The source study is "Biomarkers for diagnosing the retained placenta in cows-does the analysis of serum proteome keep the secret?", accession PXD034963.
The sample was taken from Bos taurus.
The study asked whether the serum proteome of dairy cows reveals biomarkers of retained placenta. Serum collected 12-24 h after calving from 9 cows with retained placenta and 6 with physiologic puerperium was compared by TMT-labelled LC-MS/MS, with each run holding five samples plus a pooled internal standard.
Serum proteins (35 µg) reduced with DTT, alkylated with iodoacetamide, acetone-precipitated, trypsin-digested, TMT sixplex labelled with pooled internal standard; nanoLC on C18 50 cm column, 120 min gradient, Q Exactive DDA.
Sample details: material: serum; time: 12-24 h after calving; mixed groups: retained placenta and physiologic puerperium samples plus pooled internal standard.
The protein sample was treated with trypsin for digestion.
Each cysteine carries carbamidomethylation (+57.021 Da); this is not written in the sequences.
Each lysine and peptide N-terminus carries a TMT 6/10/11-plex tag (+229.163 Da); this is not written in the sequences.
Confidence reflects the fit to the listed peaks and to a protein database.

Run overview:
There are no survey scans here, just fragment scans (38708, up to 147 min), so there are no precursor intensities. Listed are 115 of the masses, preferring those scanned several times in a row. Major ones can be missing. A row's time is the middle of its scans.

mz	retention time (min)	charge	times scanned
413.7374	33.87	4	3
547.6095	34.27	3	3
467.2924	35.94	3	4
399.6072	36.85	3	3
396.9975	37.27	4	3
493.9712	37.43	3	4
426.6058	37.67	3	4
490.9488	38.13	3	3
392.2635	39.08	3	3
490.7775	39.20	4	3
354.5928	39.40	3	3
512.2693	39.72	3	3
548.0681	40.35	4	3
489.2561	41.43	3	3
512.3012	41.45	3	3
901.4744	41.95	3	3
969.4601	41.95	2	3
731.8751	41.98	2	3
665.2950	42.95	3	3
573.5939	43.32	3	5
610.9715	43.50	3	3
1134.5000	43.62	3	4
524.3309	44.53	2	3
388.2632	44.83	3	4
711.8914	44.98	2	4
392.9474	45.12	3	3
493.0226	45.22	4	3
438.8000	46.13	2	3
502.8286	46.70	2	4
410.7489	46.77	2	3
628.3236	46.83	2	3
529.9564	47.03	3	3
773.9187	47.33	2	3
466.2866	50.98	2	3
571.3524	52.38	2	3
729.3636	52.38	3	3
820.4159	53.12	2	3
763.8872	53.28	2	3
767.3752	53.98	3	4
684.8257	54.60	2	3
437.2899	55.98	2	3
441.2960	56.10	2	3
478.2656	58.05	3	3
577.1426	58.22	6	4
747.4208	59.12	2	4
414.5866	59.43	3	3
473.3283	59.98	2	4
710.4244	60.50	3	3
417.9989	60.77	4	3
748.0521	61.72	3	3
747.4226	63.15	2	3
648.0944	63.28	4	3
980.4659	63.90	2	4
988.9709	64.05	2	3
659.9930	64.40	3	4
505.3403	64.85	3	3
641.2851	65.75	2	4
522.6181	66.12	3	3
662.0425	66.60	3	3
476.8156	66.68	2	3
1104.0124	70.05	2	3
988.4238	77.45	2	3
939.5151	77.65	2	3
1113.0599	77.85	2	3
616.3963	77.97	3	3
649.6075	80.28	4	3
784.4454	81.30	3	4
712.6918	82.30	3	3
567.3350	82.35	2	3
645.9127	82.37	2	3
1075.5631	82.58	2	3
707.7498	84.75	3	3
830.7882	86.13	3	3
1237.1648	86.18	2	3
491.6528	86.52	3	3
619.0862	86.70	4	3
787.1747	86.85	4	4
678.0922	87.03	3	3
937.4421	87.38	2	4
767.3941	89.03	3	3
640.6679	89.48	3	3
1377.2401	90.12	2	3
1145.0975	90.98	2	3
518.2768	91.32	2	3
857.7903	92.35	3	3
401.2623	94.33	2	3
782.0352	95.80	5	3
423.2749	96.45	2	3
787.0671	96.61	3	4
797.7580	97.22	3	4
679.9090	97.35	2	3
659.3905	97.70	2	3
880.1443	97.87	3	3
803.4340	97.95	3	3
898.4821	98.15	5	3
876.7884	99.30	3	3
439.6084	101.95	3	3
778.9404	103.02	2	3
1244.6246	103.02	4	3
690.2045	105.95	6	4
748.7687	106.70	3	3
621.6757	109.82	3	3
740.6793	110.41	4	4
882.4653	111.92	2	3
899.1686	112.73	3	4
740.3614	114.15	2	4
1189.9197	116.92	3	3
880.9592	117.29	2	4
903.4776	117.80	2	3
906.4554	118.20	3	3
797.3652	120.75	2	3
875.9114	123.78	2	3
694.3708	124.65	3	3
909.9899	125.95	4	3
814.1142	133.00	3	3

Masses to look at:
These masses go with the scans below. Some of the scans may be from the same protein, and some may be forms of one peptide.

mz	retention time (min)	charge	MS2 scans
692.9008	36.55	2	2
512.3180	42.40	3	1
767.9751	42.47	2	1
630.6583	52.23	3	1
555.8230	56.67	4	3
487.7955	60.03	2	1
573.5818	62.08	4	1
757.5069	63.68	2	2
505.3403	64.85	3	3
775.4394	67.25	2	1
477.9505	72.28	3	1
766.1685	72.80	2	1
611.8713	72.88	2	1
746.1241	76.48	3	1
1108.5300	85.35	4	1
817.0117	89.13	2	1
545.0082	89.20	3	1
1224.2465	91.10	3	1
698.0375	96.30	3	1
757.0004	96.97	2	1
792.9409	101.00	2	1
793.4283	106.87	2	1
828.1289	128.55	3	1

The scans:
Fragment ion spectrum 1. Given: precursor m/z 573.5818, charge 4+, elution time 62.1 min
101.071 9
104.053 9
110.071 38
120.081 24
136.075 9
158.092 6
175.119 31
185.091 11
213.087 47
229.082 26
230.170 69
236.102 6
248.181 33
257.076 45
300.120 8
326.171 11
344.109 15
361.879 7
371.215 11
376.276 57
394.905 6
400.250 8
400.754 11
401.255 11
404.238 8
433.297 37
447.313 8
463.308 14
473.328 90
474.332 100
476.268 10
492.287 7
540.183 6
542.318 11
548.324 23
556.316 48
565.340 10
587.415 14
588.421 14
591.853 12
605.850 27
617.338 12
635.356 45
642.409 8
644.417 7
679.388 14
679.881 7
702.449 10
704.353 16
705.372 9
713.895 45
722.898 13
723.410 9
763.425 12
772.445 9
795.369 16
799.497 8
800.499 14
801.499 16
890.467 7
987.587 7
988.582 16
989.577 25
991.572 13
Peak identities:
- 101.071: imm. Q
- 110.071: imm. H
- 120.081: imm. F
- 230.170: intact tag
- 371.215: b6 3+
- 376.276: y1
- 404.238: b7 3+
- 433.297: y2
- 492.287: b5 2+
- 548.324: y3
- 556.316: b6 2+
- 605.850: b7 2+
- 635.356: y4
- 679.388: b8 2+
- 702.449: b2
- 713.895: b9-H2O 2+
- 722.898: b9 2+
- 763.425: b10-H2O 2+
Sequences that fit: {"KDHSGQVFSVISN(+0.98)GK": "99%"}

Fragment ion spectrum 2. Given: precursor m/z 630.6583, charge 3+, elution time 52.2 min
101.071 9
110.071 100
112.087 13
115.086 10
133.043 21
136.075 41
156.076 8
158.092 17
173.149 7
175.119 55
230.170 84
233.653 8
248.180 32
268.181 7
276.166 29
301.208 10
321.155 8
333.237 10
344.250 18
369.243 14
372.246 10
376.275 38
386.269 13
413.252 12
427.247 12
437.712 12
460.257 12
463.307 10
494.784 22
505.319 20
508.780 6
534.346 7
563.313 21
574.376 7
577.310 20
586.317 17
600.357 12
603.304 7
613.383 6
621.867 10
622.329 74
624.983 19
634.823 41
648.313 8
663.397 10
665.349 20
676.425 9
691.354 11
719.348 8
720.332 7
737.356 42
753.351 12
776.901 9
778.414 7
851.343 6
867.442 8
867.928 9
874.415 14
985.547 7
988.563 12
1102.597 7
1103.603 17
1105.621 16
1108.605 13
Peak identities:
- 101.071: imm. Q
- 110.071: imm. H
- 112.087: imm. R-NH3
- 133.043: imm. C(cam)
- 136.075: imm. Y
- 158.092: y1-NH3
- 175.119: y1
- 230.170: intact tag
- 233.653: b2-NH3 2+
- 321.155: y2-NH3
- 386.269: b1
- 427.247: b5 2+
- 437.712: y7 2+
- 508.780: b6 2+
- 577.310: b7 2+
- 622.329: y5
- 624.983: parent-NH3 3+
- 634.823: b8 2+
- 720.332: y6-NH3
- 737.356: y6
- 776.901: b11 2+
- 874.415: y7
Sequences that fit: {"RPPLCYHN(+0.98)GVQYR": "99%"}

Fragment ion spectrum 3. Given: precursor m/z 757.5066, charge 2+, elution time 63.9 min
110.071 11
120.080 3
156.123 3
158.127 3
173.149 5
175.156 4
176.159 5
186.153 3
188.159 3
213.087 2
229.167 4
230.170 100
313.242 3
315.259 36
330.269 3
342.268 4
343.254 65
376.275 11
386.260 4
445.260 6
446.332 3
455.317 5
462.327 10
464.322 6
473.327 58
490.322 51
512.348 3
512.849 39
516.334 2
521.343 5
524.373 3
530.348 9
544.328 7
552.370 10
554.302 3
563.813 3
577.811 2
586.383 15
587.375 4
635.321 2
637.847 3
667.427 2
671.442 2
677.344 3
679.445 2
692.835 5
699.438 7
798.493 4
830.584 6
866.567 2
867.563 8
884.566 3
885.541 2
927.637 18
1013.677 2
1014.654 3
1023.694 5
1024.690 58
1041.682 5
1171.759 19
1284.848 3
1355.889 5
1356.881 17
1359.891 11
Peak identities:
- 230.170: intact tag
- 315.259: a1
- 343.254: b1
- 376.275: y1
- 455.317: b4-H2O 2+
- 464.322: b4 2+
- 473.327: y2
- 521.343: b5 2+
- 552.370: b3-H2O
- 586.383: y6 2+
- 587.375: y3
- 699.438: int. LNKN
- 927.637: b4
- 1041.682: b5
- 1171.759: y6
Sequences that fit: {"ILNKNPK": "75%"}

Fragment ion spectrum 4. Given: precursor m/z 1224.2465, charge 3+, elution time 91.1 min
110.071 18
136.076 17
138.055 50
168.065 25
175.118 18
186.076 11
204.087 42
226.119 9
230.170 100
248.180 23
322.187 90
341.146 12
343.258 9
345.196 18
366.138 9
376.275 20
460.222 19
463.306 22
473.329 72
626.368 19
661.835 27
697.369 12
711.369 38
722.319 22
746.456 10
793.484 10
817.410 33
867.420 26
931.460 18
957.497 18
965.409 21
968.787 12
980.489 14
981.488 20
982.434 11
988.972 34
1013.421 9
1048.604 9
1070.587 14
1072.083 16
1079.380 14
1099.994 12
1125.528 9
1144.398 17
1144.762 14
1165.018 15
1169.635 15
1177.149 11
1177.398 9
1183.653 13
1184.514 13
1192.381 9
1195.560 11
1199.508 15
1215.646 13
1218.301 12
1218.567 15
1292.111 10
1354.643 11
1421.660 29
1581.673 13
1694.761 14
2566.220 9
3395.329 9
Peak identities:
- 175.118: y1
- 230.170: intact tag
- 322.187: y2
- 341.146: int. PEN
- 345.196: b1
- 460.222: b2
- 661.835: b7 2+
- 711.369: b8 2+
- 722.319: b4
- 817.410: b10 2+
- 867.420: y7
- 931.460: b12 2+
- 965.409: b6
- 982.434: y8
- 988.972: b13 2+
- 1125.528: b15 2+
- 1195.560: y10
- 1218.567: parent-NH3 3+
- 1421.660: y12
- 1581.673: y13
- 1694.761: y14
Sequences that fit: {"DDFDQDKVPDIDDICPENVDISETDFR": "99%"}

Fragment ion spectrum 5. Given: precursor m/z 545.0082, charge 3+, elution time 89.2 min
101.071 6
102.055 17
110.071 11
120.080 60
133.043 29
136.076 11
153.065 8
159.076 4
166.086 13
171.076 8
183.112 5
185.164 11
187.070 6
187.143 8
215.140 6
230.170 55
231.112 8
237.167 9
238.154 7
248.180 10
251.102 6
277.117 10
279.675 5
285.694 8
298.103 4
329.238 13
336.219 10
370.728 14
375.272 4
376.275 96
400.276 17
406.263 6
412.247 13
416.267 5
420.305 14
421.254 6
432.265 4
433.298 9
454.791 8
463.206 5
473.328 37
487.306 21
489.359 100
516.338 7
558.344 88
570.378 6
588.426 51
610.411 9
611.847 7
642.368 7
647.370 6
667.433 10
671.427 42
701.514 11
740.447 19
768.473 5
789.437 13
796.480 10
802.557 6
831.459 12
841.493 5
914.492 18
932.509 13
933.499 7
Peak identities:
- 133.043: imm. C(cam)
- 159.076: int. SA
- 187.143: int. TL-CO
- 215.140: int. TL
- 230.170: intact tag
- 329.238: b1
- 376.275: y1
- 416.267: b2
- 487.306: b3
- 489.359: y2
- 558.344: b4
- 588.426: y3
- 671.427: b5
- 701.514: y4
- 802.557: y5
- 831.459: b6
- 914.492: b7-H2O
- 932.509: b7
Sequences that fit: {"VSAALCTLVLK": "99%"}

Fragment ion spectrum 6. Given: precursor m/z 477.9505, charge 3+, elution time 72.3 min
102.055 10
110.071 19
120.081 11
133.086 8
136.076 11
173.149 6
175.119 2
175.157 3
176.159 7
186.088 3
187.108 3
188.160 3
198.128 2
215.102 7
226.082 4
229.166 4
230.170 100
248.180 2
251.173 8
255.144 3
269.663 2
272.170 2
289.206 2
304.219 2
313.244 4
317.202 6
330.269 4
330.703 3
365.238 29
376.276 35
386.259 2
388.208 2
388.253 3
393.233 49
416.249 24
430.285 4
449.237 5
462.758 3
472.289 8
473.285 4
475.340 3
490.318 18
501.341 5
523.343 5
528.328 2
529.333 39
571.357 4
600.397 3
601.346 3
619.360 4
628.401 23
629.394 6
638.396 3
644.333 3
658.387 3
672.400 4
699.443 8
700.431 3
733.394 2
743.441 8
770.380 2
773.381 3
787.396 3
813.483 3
Peak identities:
- 102.055: imm. E
- 230.170: intact tag
- 376.276: y1
- 388.253: a1
- 416.249: b1
- 490.318: y2
- 501.341: a2
- 529.333: b2
- 601.346: y3-H2O
- 619.360: y3
- 628.401: b3
- 699.443: b4
- 813.483: b5
Sequences that fit: {"WLVANENK": "99%"}

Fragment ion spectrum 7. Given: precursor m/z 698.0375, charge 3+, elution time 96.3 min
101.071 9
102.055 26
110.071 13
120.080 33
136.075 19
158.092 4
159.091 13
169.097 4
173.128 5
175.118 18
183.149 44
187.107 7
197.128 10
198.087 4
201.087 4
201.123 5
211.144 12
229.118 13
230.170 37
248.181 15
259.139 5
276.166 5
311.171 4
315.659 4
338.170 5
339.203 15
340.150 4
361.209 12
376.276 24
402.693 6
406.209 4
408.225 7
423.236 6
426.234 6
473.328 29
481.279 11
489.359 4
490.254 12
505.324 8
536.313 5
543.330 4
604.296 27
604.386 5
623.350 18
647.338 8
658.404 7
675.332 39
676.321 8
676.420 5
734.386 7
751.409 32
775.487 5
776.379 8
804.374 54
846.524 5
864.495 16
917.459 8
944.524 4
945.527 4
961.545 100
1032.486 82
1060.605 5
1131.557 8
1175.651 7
Peak identities:
- 101.071: imm. Q
- 102.055: imm. E
- 120.080: imm. F
- 158.092: y1-NH3
- 173.128: int. SI-CO
- 175.118: y1
- 183.149: int. PI-CO
- 197.128: int. VP
- 201.087: int. AE
- 201.123: int. SI
- 211.144: int. PI
- 229.118: int. LD
- 230.170: intact tag
- 259.139: y2-NH3
- 276.166: y2
- 339.203: int. PIQ
- 361.209: b1
- 406.209: y3-NH3
- 423.236: y3
- 426.234: int. PIQS
- 481.279: y8 2+
- 490.254: b2
- 536.313: y4
- 604.296: b3
- 623.350: y5
- 647.338: a4
- 675.332: b4
- 734.386: y6-NH3
- 751.409: y6
- 776.379: a5
- 804.374: b5
- 864.495: y7
- 917.459: b6
- 944.524: y8-NH3
- 945.527: y8-NH3 isotope
- 961.545: y8
- 1032.486: b7
- 1060.605: y9
- 1131.557: b8
- 1175.651: y10
Sequences that fit: {"MENAELDVPIQSIFTR": "99%"}

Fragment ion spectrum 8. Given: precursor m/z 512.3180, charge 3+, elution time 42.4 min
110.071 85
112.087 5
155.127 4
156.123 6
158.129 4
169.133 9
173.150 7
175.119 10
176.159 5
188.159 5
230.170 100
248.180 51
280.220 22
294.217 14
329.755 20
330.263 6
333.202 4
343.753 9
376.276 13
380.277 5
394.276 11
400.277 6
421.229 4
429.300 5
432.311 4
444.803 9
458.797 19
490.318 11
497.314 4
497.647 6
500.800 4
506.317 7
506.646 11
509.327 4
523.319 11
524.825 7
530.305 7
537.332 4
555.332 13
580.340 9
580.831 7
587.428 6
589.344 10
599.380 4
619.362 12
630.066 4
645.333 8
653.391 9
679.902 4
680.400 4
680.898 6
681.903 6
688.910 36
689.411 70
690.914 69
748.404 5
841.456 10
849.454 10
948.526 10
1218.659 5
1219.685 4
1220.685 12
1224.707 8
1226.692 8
Peak identities:
- 230.170: intact tag
- 294.217: b1 2+
- 343.753: b2 2+
- 376.276: y1
- 394.276: b3 2+
- 458.797: b4 2+
- 490.318: y2
- 506.317: parent-H2O 3+
- 506.646: parent-NH3 3+
- 523.319: b5 2+
- 580.340: b6 2+
- 587.428: b1
- 619.362: y3
- 748.404: y4
- 849.454: y5
- 948.526: y6
Sequences that fit: {"KVTEENK": "99%"}

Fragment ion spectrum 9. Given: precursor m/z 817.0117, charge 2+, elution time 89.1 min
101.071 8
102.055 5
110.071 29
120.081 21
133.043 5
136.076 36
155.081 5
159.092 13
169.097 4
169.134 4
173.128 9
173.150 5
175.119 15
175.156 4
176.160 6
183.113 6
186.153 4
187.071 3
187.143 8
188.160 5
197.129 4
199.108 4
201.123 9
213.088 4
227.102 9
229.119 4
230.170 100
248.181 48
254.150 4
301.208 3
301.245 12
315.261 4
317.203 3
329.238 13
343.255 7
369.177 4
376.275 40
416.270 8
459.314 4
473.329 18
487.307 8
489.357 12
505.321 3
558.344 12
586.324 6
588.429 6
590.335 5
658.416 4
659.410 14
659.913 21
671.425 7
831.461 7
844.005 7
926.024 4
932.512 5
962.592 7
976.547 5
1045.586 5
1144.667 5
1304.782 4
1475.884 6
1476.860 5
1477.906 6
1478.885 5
Same neutral mass as scan 5, in a different charge state and at about the same time. The peaks in common include that scan's b3, b4, b5, b6, b7, y1, y2 and y3.
Peak identities:
- 133.043: imm. C(cam)
- 230.170: intact tag
- 301.245: a1
- 329.238: b1
- 376.275: y1
- 416.270: b2
- 459.314: a3
- 487.307: b3
- 489.357: y2
- 558.344: b4
- 588.429: y3
- 671.425: b5
- 831.461: b6
- 932.512: b7
- 962.592: y6
- 1045.586: b8
- 1144.667: b9
- 1304.782: y10
Sequences that fit: {"VSAALCTLVLK": "99%"}

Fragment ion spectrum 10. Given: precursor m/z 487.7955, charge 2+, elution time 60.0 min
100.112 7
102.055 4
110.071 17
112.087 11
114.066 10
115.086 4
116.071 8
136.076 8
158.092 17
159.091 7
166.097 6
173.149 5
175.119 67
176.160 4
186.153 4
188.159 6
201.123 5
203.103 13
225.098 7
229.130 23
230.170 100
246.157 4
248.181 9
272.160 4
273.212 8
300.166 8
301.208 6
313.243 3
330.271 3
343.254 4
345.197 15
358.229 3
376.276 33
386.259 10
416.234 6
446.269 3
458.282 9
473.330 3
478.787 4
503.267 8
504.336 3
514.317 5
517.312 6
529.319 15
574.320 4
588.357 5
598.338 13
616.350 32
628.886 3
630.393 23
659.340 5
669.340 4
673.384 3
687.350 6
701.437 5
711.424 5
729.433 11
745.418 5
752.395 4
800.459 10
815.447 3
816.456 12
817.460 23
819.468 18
Peak identities:
- 112.087: imm. R-NH3
- 158.092: y1-NH3
- 175.119: y1
- 229.130: y2-NH3
- 230.170: intact tag
- 246.157: y2
- 272.160: int. LAS
- 345.197: b1
- 446.269: y4
- 458.282: b2
- 478.787: parent-H2O 2+
- 517.312: y5
- 529.319: b3
- 588.357: a4
- 598.338: b4-H2O
- 616.350: b4
- 630.393: y6
- 701.437: a5
- 711.424: b5-H2O
- 729.433: b5
Sequences that fit: {"DLASIAR": "99%"}

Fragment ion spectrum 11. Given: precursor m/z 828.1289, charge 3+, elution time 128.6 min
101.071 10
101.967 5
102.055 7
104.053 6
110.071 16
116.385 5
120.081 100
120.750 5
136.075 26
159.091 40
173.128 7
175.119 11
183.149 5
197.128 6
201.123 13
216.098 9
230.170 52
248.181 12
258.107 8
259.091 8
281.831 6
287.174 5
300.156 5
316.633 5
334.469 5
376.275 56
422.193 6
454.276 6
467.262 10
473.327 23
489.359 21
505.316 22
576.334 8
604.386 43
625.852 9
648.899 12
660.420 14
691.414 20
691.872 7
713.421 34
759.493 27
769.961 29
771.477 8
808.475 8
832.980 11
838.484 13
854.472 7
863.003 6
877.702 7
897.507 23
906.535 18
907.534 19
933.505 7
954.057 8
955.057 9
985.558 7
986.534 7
Peak identities:
- 101.071: imm. Q
- 102.055: imm. E
- 104.053: imm. M
- 120.081: imm. F
- 230.170: intact tag
- 376.275: y1
- 489.359: y2
- 604.386: y3
- 660.420: b4
- 691.414: y4
- 759.493: b5
- 838.484: y5
- 985.558: y6
Sequences that fit: {"LGLFVFSQEM(+15.99)VFFSDLK isolated at M+1": "90%"}

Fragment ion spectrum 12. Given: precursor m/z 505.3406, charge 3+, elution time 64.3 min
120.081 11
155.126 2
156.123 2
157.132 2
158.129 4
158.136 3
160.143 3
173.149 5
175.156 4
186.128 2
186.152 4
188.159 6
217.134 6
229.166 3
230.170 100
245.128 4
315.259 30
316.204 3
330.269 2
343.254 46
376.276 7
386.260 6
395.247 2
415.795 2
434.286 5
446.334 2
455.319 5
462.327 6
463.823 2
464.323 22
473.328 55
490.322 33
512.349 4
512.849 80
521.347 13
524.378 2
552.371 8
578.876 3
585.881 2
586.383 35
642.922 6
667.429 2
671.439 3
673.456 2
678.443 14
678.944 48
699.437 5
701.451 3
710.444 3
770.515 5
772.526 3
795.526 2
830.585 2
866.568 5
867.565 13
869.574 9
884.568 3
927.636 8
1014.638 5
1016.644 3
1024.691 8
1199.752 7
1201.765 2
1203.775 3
Peak identities:
- 230.170: intact tag
- 315.259: a1
- 343.254: b1
- 376.276: y1
- 455.319: b4-H2O 2+
- 464.323: b4 2+
- 473.328: y2
- 521.347: b5 2+
- 552.371: b3-H2O
- 586.383: y6 2+
- 699.437: int. LNKN
- 927.636: b4
Sequences that fit: {"ILNKNPK": "85%"}

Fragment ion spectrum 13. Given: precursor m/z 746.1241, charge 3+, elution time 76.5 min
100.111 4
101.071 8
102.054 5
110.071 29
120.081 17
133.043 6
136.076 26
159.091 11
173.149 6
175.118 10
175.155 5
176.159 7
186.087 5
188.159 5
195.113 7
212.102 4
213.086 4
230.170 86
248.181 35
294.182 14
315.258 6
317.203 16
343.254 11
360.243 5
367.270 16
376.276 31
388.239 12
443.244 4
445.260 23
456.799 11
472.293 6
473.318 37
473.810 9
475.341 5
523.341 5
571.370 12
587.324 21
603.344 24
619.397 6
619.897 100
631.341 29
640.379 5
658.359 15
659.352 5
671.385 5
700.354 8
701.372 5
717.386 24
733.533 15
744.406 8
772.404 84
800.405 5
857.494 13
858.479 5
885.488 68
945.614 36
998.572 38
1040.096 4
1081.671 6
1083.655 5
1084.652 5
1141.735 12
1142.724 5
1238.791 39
Peak identities:
- 102.054: imm. E
- 186.087: int. AN
- 195.113: int. PP
- 213.086: int. PD
- 230.170: intact tag
- 294.182: int. PPV
- 315.258: a1
- 343.254: b1
- 367.270: y2 2+
- 376.276: y1
- 472.293: b2
- 571.370: y6 2+
- 587.324: b3
- 619.897: y7 2+
- 658.359: b4
- 733.533: y2
- 744.406: a5
- 772.404: b5
- 857.494: a6
- 885.488: b6
- 945.614: y4
- 998.572: b7
- 1141.735: y6
- 1238.791: y7
Sequences that fit: {"IEDANLIPPVPDKK": "99%"}

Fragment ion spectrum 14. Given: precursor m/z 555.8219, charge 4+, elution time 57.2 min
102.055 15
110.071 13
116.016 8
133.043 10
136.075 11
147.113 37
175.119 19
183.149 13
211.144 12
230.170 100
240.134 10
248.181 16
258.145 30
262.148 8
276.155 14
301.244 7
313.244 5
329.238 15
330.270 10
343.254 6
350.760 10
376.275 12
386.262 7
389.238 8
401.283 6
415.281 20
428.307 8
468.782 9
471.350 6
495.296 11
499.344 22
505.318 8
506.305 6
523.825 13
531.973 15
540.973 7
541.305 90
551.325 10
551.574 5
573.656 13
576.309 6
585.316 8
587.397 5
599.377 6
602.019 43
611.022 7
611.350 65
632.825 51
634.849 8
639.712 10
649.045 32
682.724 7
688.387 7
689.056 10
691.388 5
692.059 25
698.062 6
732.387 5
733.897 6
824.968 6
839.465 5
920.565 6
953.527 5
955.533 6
Peak identities: -
Sequences that fit: not identified

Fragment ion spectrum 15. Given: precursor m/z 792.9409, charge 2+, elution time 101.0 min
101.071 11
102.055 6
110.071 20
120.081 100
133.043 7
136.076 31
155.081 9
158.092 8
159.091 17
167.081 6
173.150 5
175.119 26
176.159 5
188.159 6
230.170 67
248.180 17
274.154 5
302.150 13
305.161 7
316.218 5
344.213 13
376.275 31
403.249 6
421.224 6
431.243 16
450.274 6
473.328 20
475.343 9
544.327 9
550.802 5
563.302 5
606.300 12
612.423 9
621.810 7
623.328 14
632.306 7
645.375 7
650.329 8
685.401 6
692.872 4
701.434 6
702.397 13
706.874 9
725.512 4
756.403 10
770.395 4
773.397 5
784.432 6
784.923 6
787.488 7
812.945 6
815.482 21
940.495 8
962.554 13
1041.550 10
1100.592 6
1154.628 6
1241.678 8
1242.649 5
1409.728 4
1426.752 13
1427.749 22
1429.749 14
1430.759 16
Peak identities:
- 120.081: imm. F
- 158.092: y1-NH3
- 175.119: y1
- 230.170: intact tag
- 302.150: int. FPG
- 305.161: y2-NH3
- 316.218: a1
- 344.213: b1
- 403.249: a2
- 431.243: b2
- 544.327: b3
- 606.300: y5-NH3
- 623.328: y5
- 645.375: b4
- 702.397: b5
- 770.395: y6
- 784.432: parent-NH3 2+
- 787.488: a6
- 815.482: b6
- 940.495: y8
- 962.554: b7
- 1041.550: y9
- 1154.628: y10
- 1241.678: y11
Sequences that fit: {"NSLTGLFPGFFR": "99%"}

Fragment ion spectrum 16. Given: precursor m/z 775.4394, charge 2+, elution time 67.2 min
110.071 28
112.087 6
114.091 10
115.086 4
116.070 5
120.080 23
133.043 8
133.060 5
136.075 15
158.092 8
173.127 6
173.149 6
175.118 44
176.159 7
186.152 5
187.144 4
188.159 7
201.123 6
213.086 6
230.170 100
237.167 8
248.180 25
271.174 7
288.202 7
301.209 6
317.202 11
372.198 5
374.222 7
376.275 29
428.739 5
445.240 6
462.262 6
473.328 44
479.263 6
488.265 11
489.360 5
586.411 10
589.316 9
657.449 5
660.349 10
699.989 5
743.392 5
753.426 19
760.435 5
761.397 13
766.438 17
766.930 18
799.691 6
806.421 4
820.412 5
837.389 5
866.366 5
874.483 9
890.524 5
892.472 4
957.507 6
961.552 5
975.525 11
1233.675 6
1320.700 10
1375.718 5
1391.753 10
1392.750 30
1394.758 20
Peak identities:
- 112.087: imm. R-NH3
- 158.092: y1-NH3
- 175.118: y1
- 230.170: intact tag
- 271.174: y2-NH3
- 288.202: y2
- 317.202: b1
- 374.222: b2
- 445.240: y4-NH3
- 462.262: y4
- 488.265: b3
- 589.316: b4
- 660.349: b5
- 743.392: b6-H2O
- 761.397: b6
- 766.438: parent-H2O 2+
- 766.930: parent-NH3 2+
- 874.483: b7
- 890.524: y8
- 957.507: b8-H2O
- 961.552: y9
- 975.525: b8
- 1233.675: y12
Sequences that fit: {"SGNTATLTISSLR": "99%"}

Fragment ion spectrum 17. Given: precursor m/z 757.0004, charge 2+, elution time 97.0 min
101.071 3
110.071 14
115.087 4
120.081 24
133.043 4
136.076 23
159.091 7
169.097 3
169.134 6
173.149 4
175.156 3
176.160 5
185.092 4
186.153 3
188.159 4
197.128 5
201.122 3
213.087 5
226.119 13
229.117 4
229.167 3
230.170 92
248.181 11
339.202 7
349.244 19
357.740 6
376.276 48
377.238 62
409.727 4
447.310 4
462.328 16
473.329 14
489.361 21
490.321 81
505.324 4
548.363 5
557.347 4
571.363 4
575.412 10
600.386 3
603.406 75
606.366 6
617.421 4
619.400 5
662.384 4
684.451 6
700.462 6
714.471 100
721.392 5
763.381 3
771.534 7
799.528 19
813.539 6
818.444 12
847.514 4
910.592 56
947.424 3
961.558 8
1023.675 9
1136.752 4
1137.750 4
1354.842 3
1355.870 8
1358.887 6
Peak identities:
- 101.071: imm. Q
- 120.081: imm. F
- 169.134: int. PV-CO
- 197.128: int. PV
- 226.119: int. PQ
- 230.170: intact tag
- 339.202: int. PQL
- 349.244: a1
- 357.740: y4 2+
- 376.276: y1
- 377.238: b1
- 462.328: a2
- 489.361: y2
- 490.321: b2
- 575.412: a3
- 600.386: y3-NH3
- 603.406: b3
- 617.421: y3
- 700.462: b4
- 714.471: y4
- 771.534: a5
- 799.528: b5
- 813.539: y5
- 910.592: y6
- 1023.675: y7
- 1136.752: y8
- 1137.750: y8 isotope
Sequences that fit: {"FLLPVPQLK": "99%"}

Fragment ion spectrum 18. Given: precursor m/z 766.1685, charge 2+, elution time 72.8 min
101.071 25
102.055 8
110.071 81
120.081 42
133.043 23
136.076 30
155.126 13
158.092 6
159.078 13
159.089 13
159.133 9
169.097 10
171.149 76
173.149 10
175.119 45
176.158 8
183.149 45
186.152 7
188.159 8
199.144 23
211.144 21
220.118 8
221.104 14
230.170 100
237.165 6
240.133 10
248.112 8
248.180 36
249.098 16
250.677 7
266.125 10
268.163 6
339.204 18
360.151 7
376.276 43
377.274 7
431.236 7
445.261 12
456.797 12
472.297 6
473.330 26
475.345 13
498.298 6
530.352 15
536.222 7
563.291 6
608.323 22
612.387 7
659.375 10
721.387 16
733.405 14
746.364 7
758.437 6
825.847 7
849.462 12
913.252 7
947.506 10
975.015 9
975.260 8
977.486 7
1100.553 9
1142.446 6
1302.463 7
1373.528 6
Peak identities: -
Sequences that fit: unidentified

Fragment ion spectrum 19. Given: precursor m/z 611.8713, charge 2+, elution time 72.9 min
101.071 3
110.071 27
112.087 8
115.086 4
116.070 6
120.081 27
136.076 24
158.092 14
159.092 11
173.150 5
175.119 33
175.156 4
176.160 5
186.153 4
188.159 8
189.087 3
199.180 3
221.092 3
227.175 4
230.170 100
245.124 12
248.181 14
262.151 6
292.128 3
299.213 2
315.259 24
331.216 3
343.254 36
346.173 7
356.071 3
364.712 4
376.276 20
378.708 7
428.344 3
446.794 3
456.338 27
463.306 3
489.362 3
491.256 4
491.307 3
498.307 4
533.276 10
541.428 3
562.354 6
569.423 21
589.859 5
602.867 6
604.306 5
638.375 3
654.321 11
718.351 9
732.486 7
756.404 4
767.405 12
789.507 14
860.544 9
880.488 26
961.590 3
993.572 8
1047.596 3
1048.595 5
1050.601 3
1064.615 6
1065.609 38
Peak identities:
- 112.087: imm. R-NH3
- 136.076: imm. Y
- 158.092: y1-NH3
- 175.119: y1
- 230.170: intact tag
- 245.124: y2-NH3
- 262.151: y2
- 315.259: a1
- 343.254: b1
- 346.173: y3-NH3
- 428.344: a2
- 456.338: b2
- 602.867: parent-H2O 2+
- 767.405: y7
- 789.507: b5
- 860.544: b6
- 880.488: y8
- 961.590: b7
Sequences that fit: {"ILVYAATSR": "98%"}

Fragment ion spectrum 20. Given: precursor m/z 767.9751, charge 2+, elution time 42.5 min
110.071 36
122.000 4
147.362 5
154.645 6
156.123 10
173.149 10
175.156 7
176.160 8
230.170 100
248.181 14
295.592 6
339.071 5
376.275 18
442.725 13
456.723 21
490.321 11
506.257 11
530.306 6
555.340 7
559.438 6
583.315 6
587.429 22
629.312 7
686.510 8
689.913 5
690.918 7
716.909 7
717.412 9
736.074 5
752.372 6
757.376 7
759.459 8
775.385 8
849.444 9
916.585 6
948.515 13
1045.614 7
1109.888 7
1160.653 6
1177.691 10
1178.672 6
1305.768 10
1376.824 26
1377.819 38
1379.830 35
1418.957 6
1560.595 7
The same neutral mass as scan 8, at another charge and at about the same time. Recurring here: scan 8's b1, y1, y2, y5 and y6.
Peak identities:
- 230.170: intact tag
- 376.275: y1
- 490.321: y2
- 559.438: a1
- 587.429: b1
- 686.510: b2
- 759.459: parent-NH3 2+
- 849.444: y5
- 916.585: b4
- 948.515: y6
- 1045.614: b5
Sequences that fit: {"KVTEENK": "95%"}

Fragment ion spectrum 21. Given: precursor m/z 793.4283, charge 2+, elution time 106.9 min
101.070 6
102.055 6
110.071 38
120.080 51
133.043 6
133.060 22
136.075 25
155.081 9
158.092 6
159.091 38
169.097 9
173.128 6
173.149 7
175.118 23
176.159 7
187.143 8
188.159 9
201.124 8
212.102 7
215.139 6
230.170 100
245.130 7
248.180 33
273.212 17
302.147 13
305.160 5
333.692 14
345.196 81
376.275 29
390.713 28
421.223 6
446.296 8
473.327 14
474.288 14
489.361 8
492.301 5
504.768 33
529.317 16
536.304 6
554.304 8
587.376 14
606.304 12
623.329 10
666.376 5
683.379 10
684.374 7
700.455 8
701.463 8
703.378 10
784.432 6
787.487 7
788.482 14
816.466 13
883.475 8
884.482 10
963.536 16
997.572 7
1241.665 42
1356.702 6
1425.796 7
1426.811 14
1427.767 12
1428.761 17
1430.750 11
Peak identities:
- 120.080: imm. F
- 158.092: y1-NH3
- 175.118: y1
- 230.170: intact tag
- 302.147: int. FPG
- 305.160: y2-NH3
- 345.196: b1
- 606.304: y5-NH3
- 623.329: y5
- 703.378: b5
- 784.432: parent-H2O 2+
- 816.466: b6
- 883.475: y7
- 963.536: b7
- 1241.665: y11
Sequences that fit: {"N(+0.98)SLTGLFPGFFR": "50%"}

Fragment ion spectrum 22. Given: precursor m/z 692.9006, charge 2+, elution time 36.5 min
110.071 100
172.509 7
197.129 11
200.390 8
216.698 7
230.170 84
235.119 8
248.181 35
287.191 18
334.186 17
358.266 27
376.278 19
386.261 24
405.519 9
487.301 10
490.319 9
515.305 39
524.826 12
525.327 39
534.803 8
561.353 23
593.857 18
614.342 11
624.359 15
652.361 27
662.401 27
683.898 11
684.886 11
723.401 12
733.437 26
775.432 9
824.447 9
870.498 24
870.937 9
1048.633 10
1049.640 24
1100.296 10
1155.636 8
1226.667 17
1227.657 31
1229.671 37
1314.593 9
Peak identities:
- 110.071: imm. H
- 230.170: intact tag
- 287.191: b1
- 358.266: a2
- 376.278: y1
- 386.261: b2
- 487.301: a3
- 490.319: y2
- 515.305: b3
- 561.353: y3
- 652.361: b4
- 662.401: y4
- 683.898: parent-H2O 2+
- 723.401: b5
- 733.437: y5
- 824.447: b6
- 870.498: y6
Sequences that fit: {"GVEHATANK": "99%"}

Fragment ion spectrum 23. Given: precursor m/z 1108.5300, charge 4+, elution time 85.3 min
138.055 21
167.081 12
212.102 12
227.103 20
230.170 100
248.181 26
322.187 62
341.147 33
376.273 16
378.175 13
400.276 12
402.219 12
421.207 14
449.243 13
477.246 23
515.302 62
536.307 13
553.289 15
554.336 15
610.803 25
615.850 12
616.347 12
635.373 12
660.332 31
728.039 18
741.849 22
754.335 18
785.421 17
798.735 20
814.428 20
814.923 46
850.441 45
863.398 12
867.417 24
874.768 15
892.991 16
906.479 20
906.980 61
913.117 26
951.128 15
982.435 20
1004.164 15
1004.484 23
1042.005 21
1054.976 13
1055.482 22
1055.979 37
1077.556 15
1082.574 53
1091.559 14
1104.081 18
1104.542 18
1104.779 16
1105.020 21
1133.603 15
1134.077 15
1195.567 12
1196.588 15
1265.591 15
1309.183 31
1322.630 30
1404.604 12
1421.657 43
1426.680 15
Compared with scan 4, the neutral mass is about 760.37 Da heavier. Recurring here: that scan's y2, y7, y8, y10 and y12. Moved by the same mass, divided by the ion's charge: scan 4's b8 2+ to 1091.559 (b13 2+ here).
Peak identities:
- 230.170: intact tag
- 322.187: y2
- 341.147: int. PEN
- 402.219: b2
- 553.289: b6 2+
- 610.803: b7 2+
- 728.039: b13 3+
- 741.849: b9 2+
- 754.335: y6
- 798.735: b15 3+
- 863.398: b11 2+
- 867.417: y7
- 874.768: b17 3+
- 913.117: b18 3+
- 982.435: y8
- 1004.164: b20 3+
- 1091.559: b13 2+
- 1195.567: y10
- 1421.657: y12
Sequences that fit: {"GDACKDDFDQDKVPDIDDICPENVDISETDFR": "99%"}

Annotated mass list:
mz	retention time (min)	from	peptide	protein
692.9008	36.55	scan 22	GVEHATANK	THBS1
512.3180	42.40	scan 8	KVTEENK	THBS1
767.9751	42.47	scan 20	KVTEENK	THBS1
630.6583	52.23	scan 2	RPPLCYHN(+0.98)GVQYR	THBS1
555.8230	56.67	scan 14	not assigned	-
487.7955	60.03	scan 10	DLASIAR	THBS1
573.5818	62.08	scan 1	KDHSGQVFSVISN(+0.98)GK	THBS1
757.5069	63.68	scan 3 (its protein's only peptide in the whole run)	ILNKNPK (uncertain)	ALPL, if the peptide is right (rests on one peptide)
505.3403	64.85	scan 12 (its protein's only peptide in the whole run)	ILNKNPK	ALPL (rests on one peptide)
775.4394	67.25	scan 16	SGNTATLTISSLR	Ig lamda chain variable region (A0A6B9SDT6)
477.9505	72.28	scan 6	WLVANENK	LRG1
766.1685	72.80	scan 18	not assigned	-
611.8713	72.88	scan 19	ILVYAATSR	Ig lamda chain variable region (A0A6B9SDT6)
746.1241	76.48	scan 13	IEDANLIPPVPDKK	THBS1
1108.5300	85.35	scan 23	GDACKDDFDQDKVPDIDDICPENVDISETDFR	THBS1
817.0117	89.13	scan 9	VSAALCTLVLK	LRG1
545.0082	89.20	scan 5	VSAALCTLVLK	LRG1
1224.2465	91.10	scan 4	DDFDQDKVPDIDDICPENVDISETDFR	THBS1
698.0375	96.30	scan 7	MENAELDVPIQSIFTR	THBS1
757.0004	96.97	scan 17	FLLPVPQLK	LRG1
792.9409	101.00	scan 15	NSLTGLFPGFFR	LRG1
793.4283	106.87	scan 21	N(+0.98)SLTGLFPGFFR (only a guess)	LRG1, if the peptide is right
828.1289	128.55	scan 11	LGLFVFSQEM(+15.99)VFFSDLK isolated at M+1	THBS1

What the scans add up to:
- Scans 1, 2, 4, 7, 8, 10, 11, 13, 20, 22 and 23: 10 peptides of Thrombospondin-1 (THBS1, Q28178). These scans cover residues 61-74, 110-124, 174-196, 300-306, 314-326, 633-641, 927-958 and 1148-1164 of its 1170 residues.
- Scans 5, 6, 9, 15 and 17: 4 peptides of Leucine rich alpha-2-glycoprotein 1 (LRG1, A0AAA9TBW3). These scans cover residues 123-131, 138-160 and 325-332 of its 359 residues. Scan 21 may belong here too.
- Scans 16 and 19: 2 peptides of Ig lamda chain variable region (A0A6B9SDT6). These scans cover residues 50-58 and 71-83 of its 114 residues.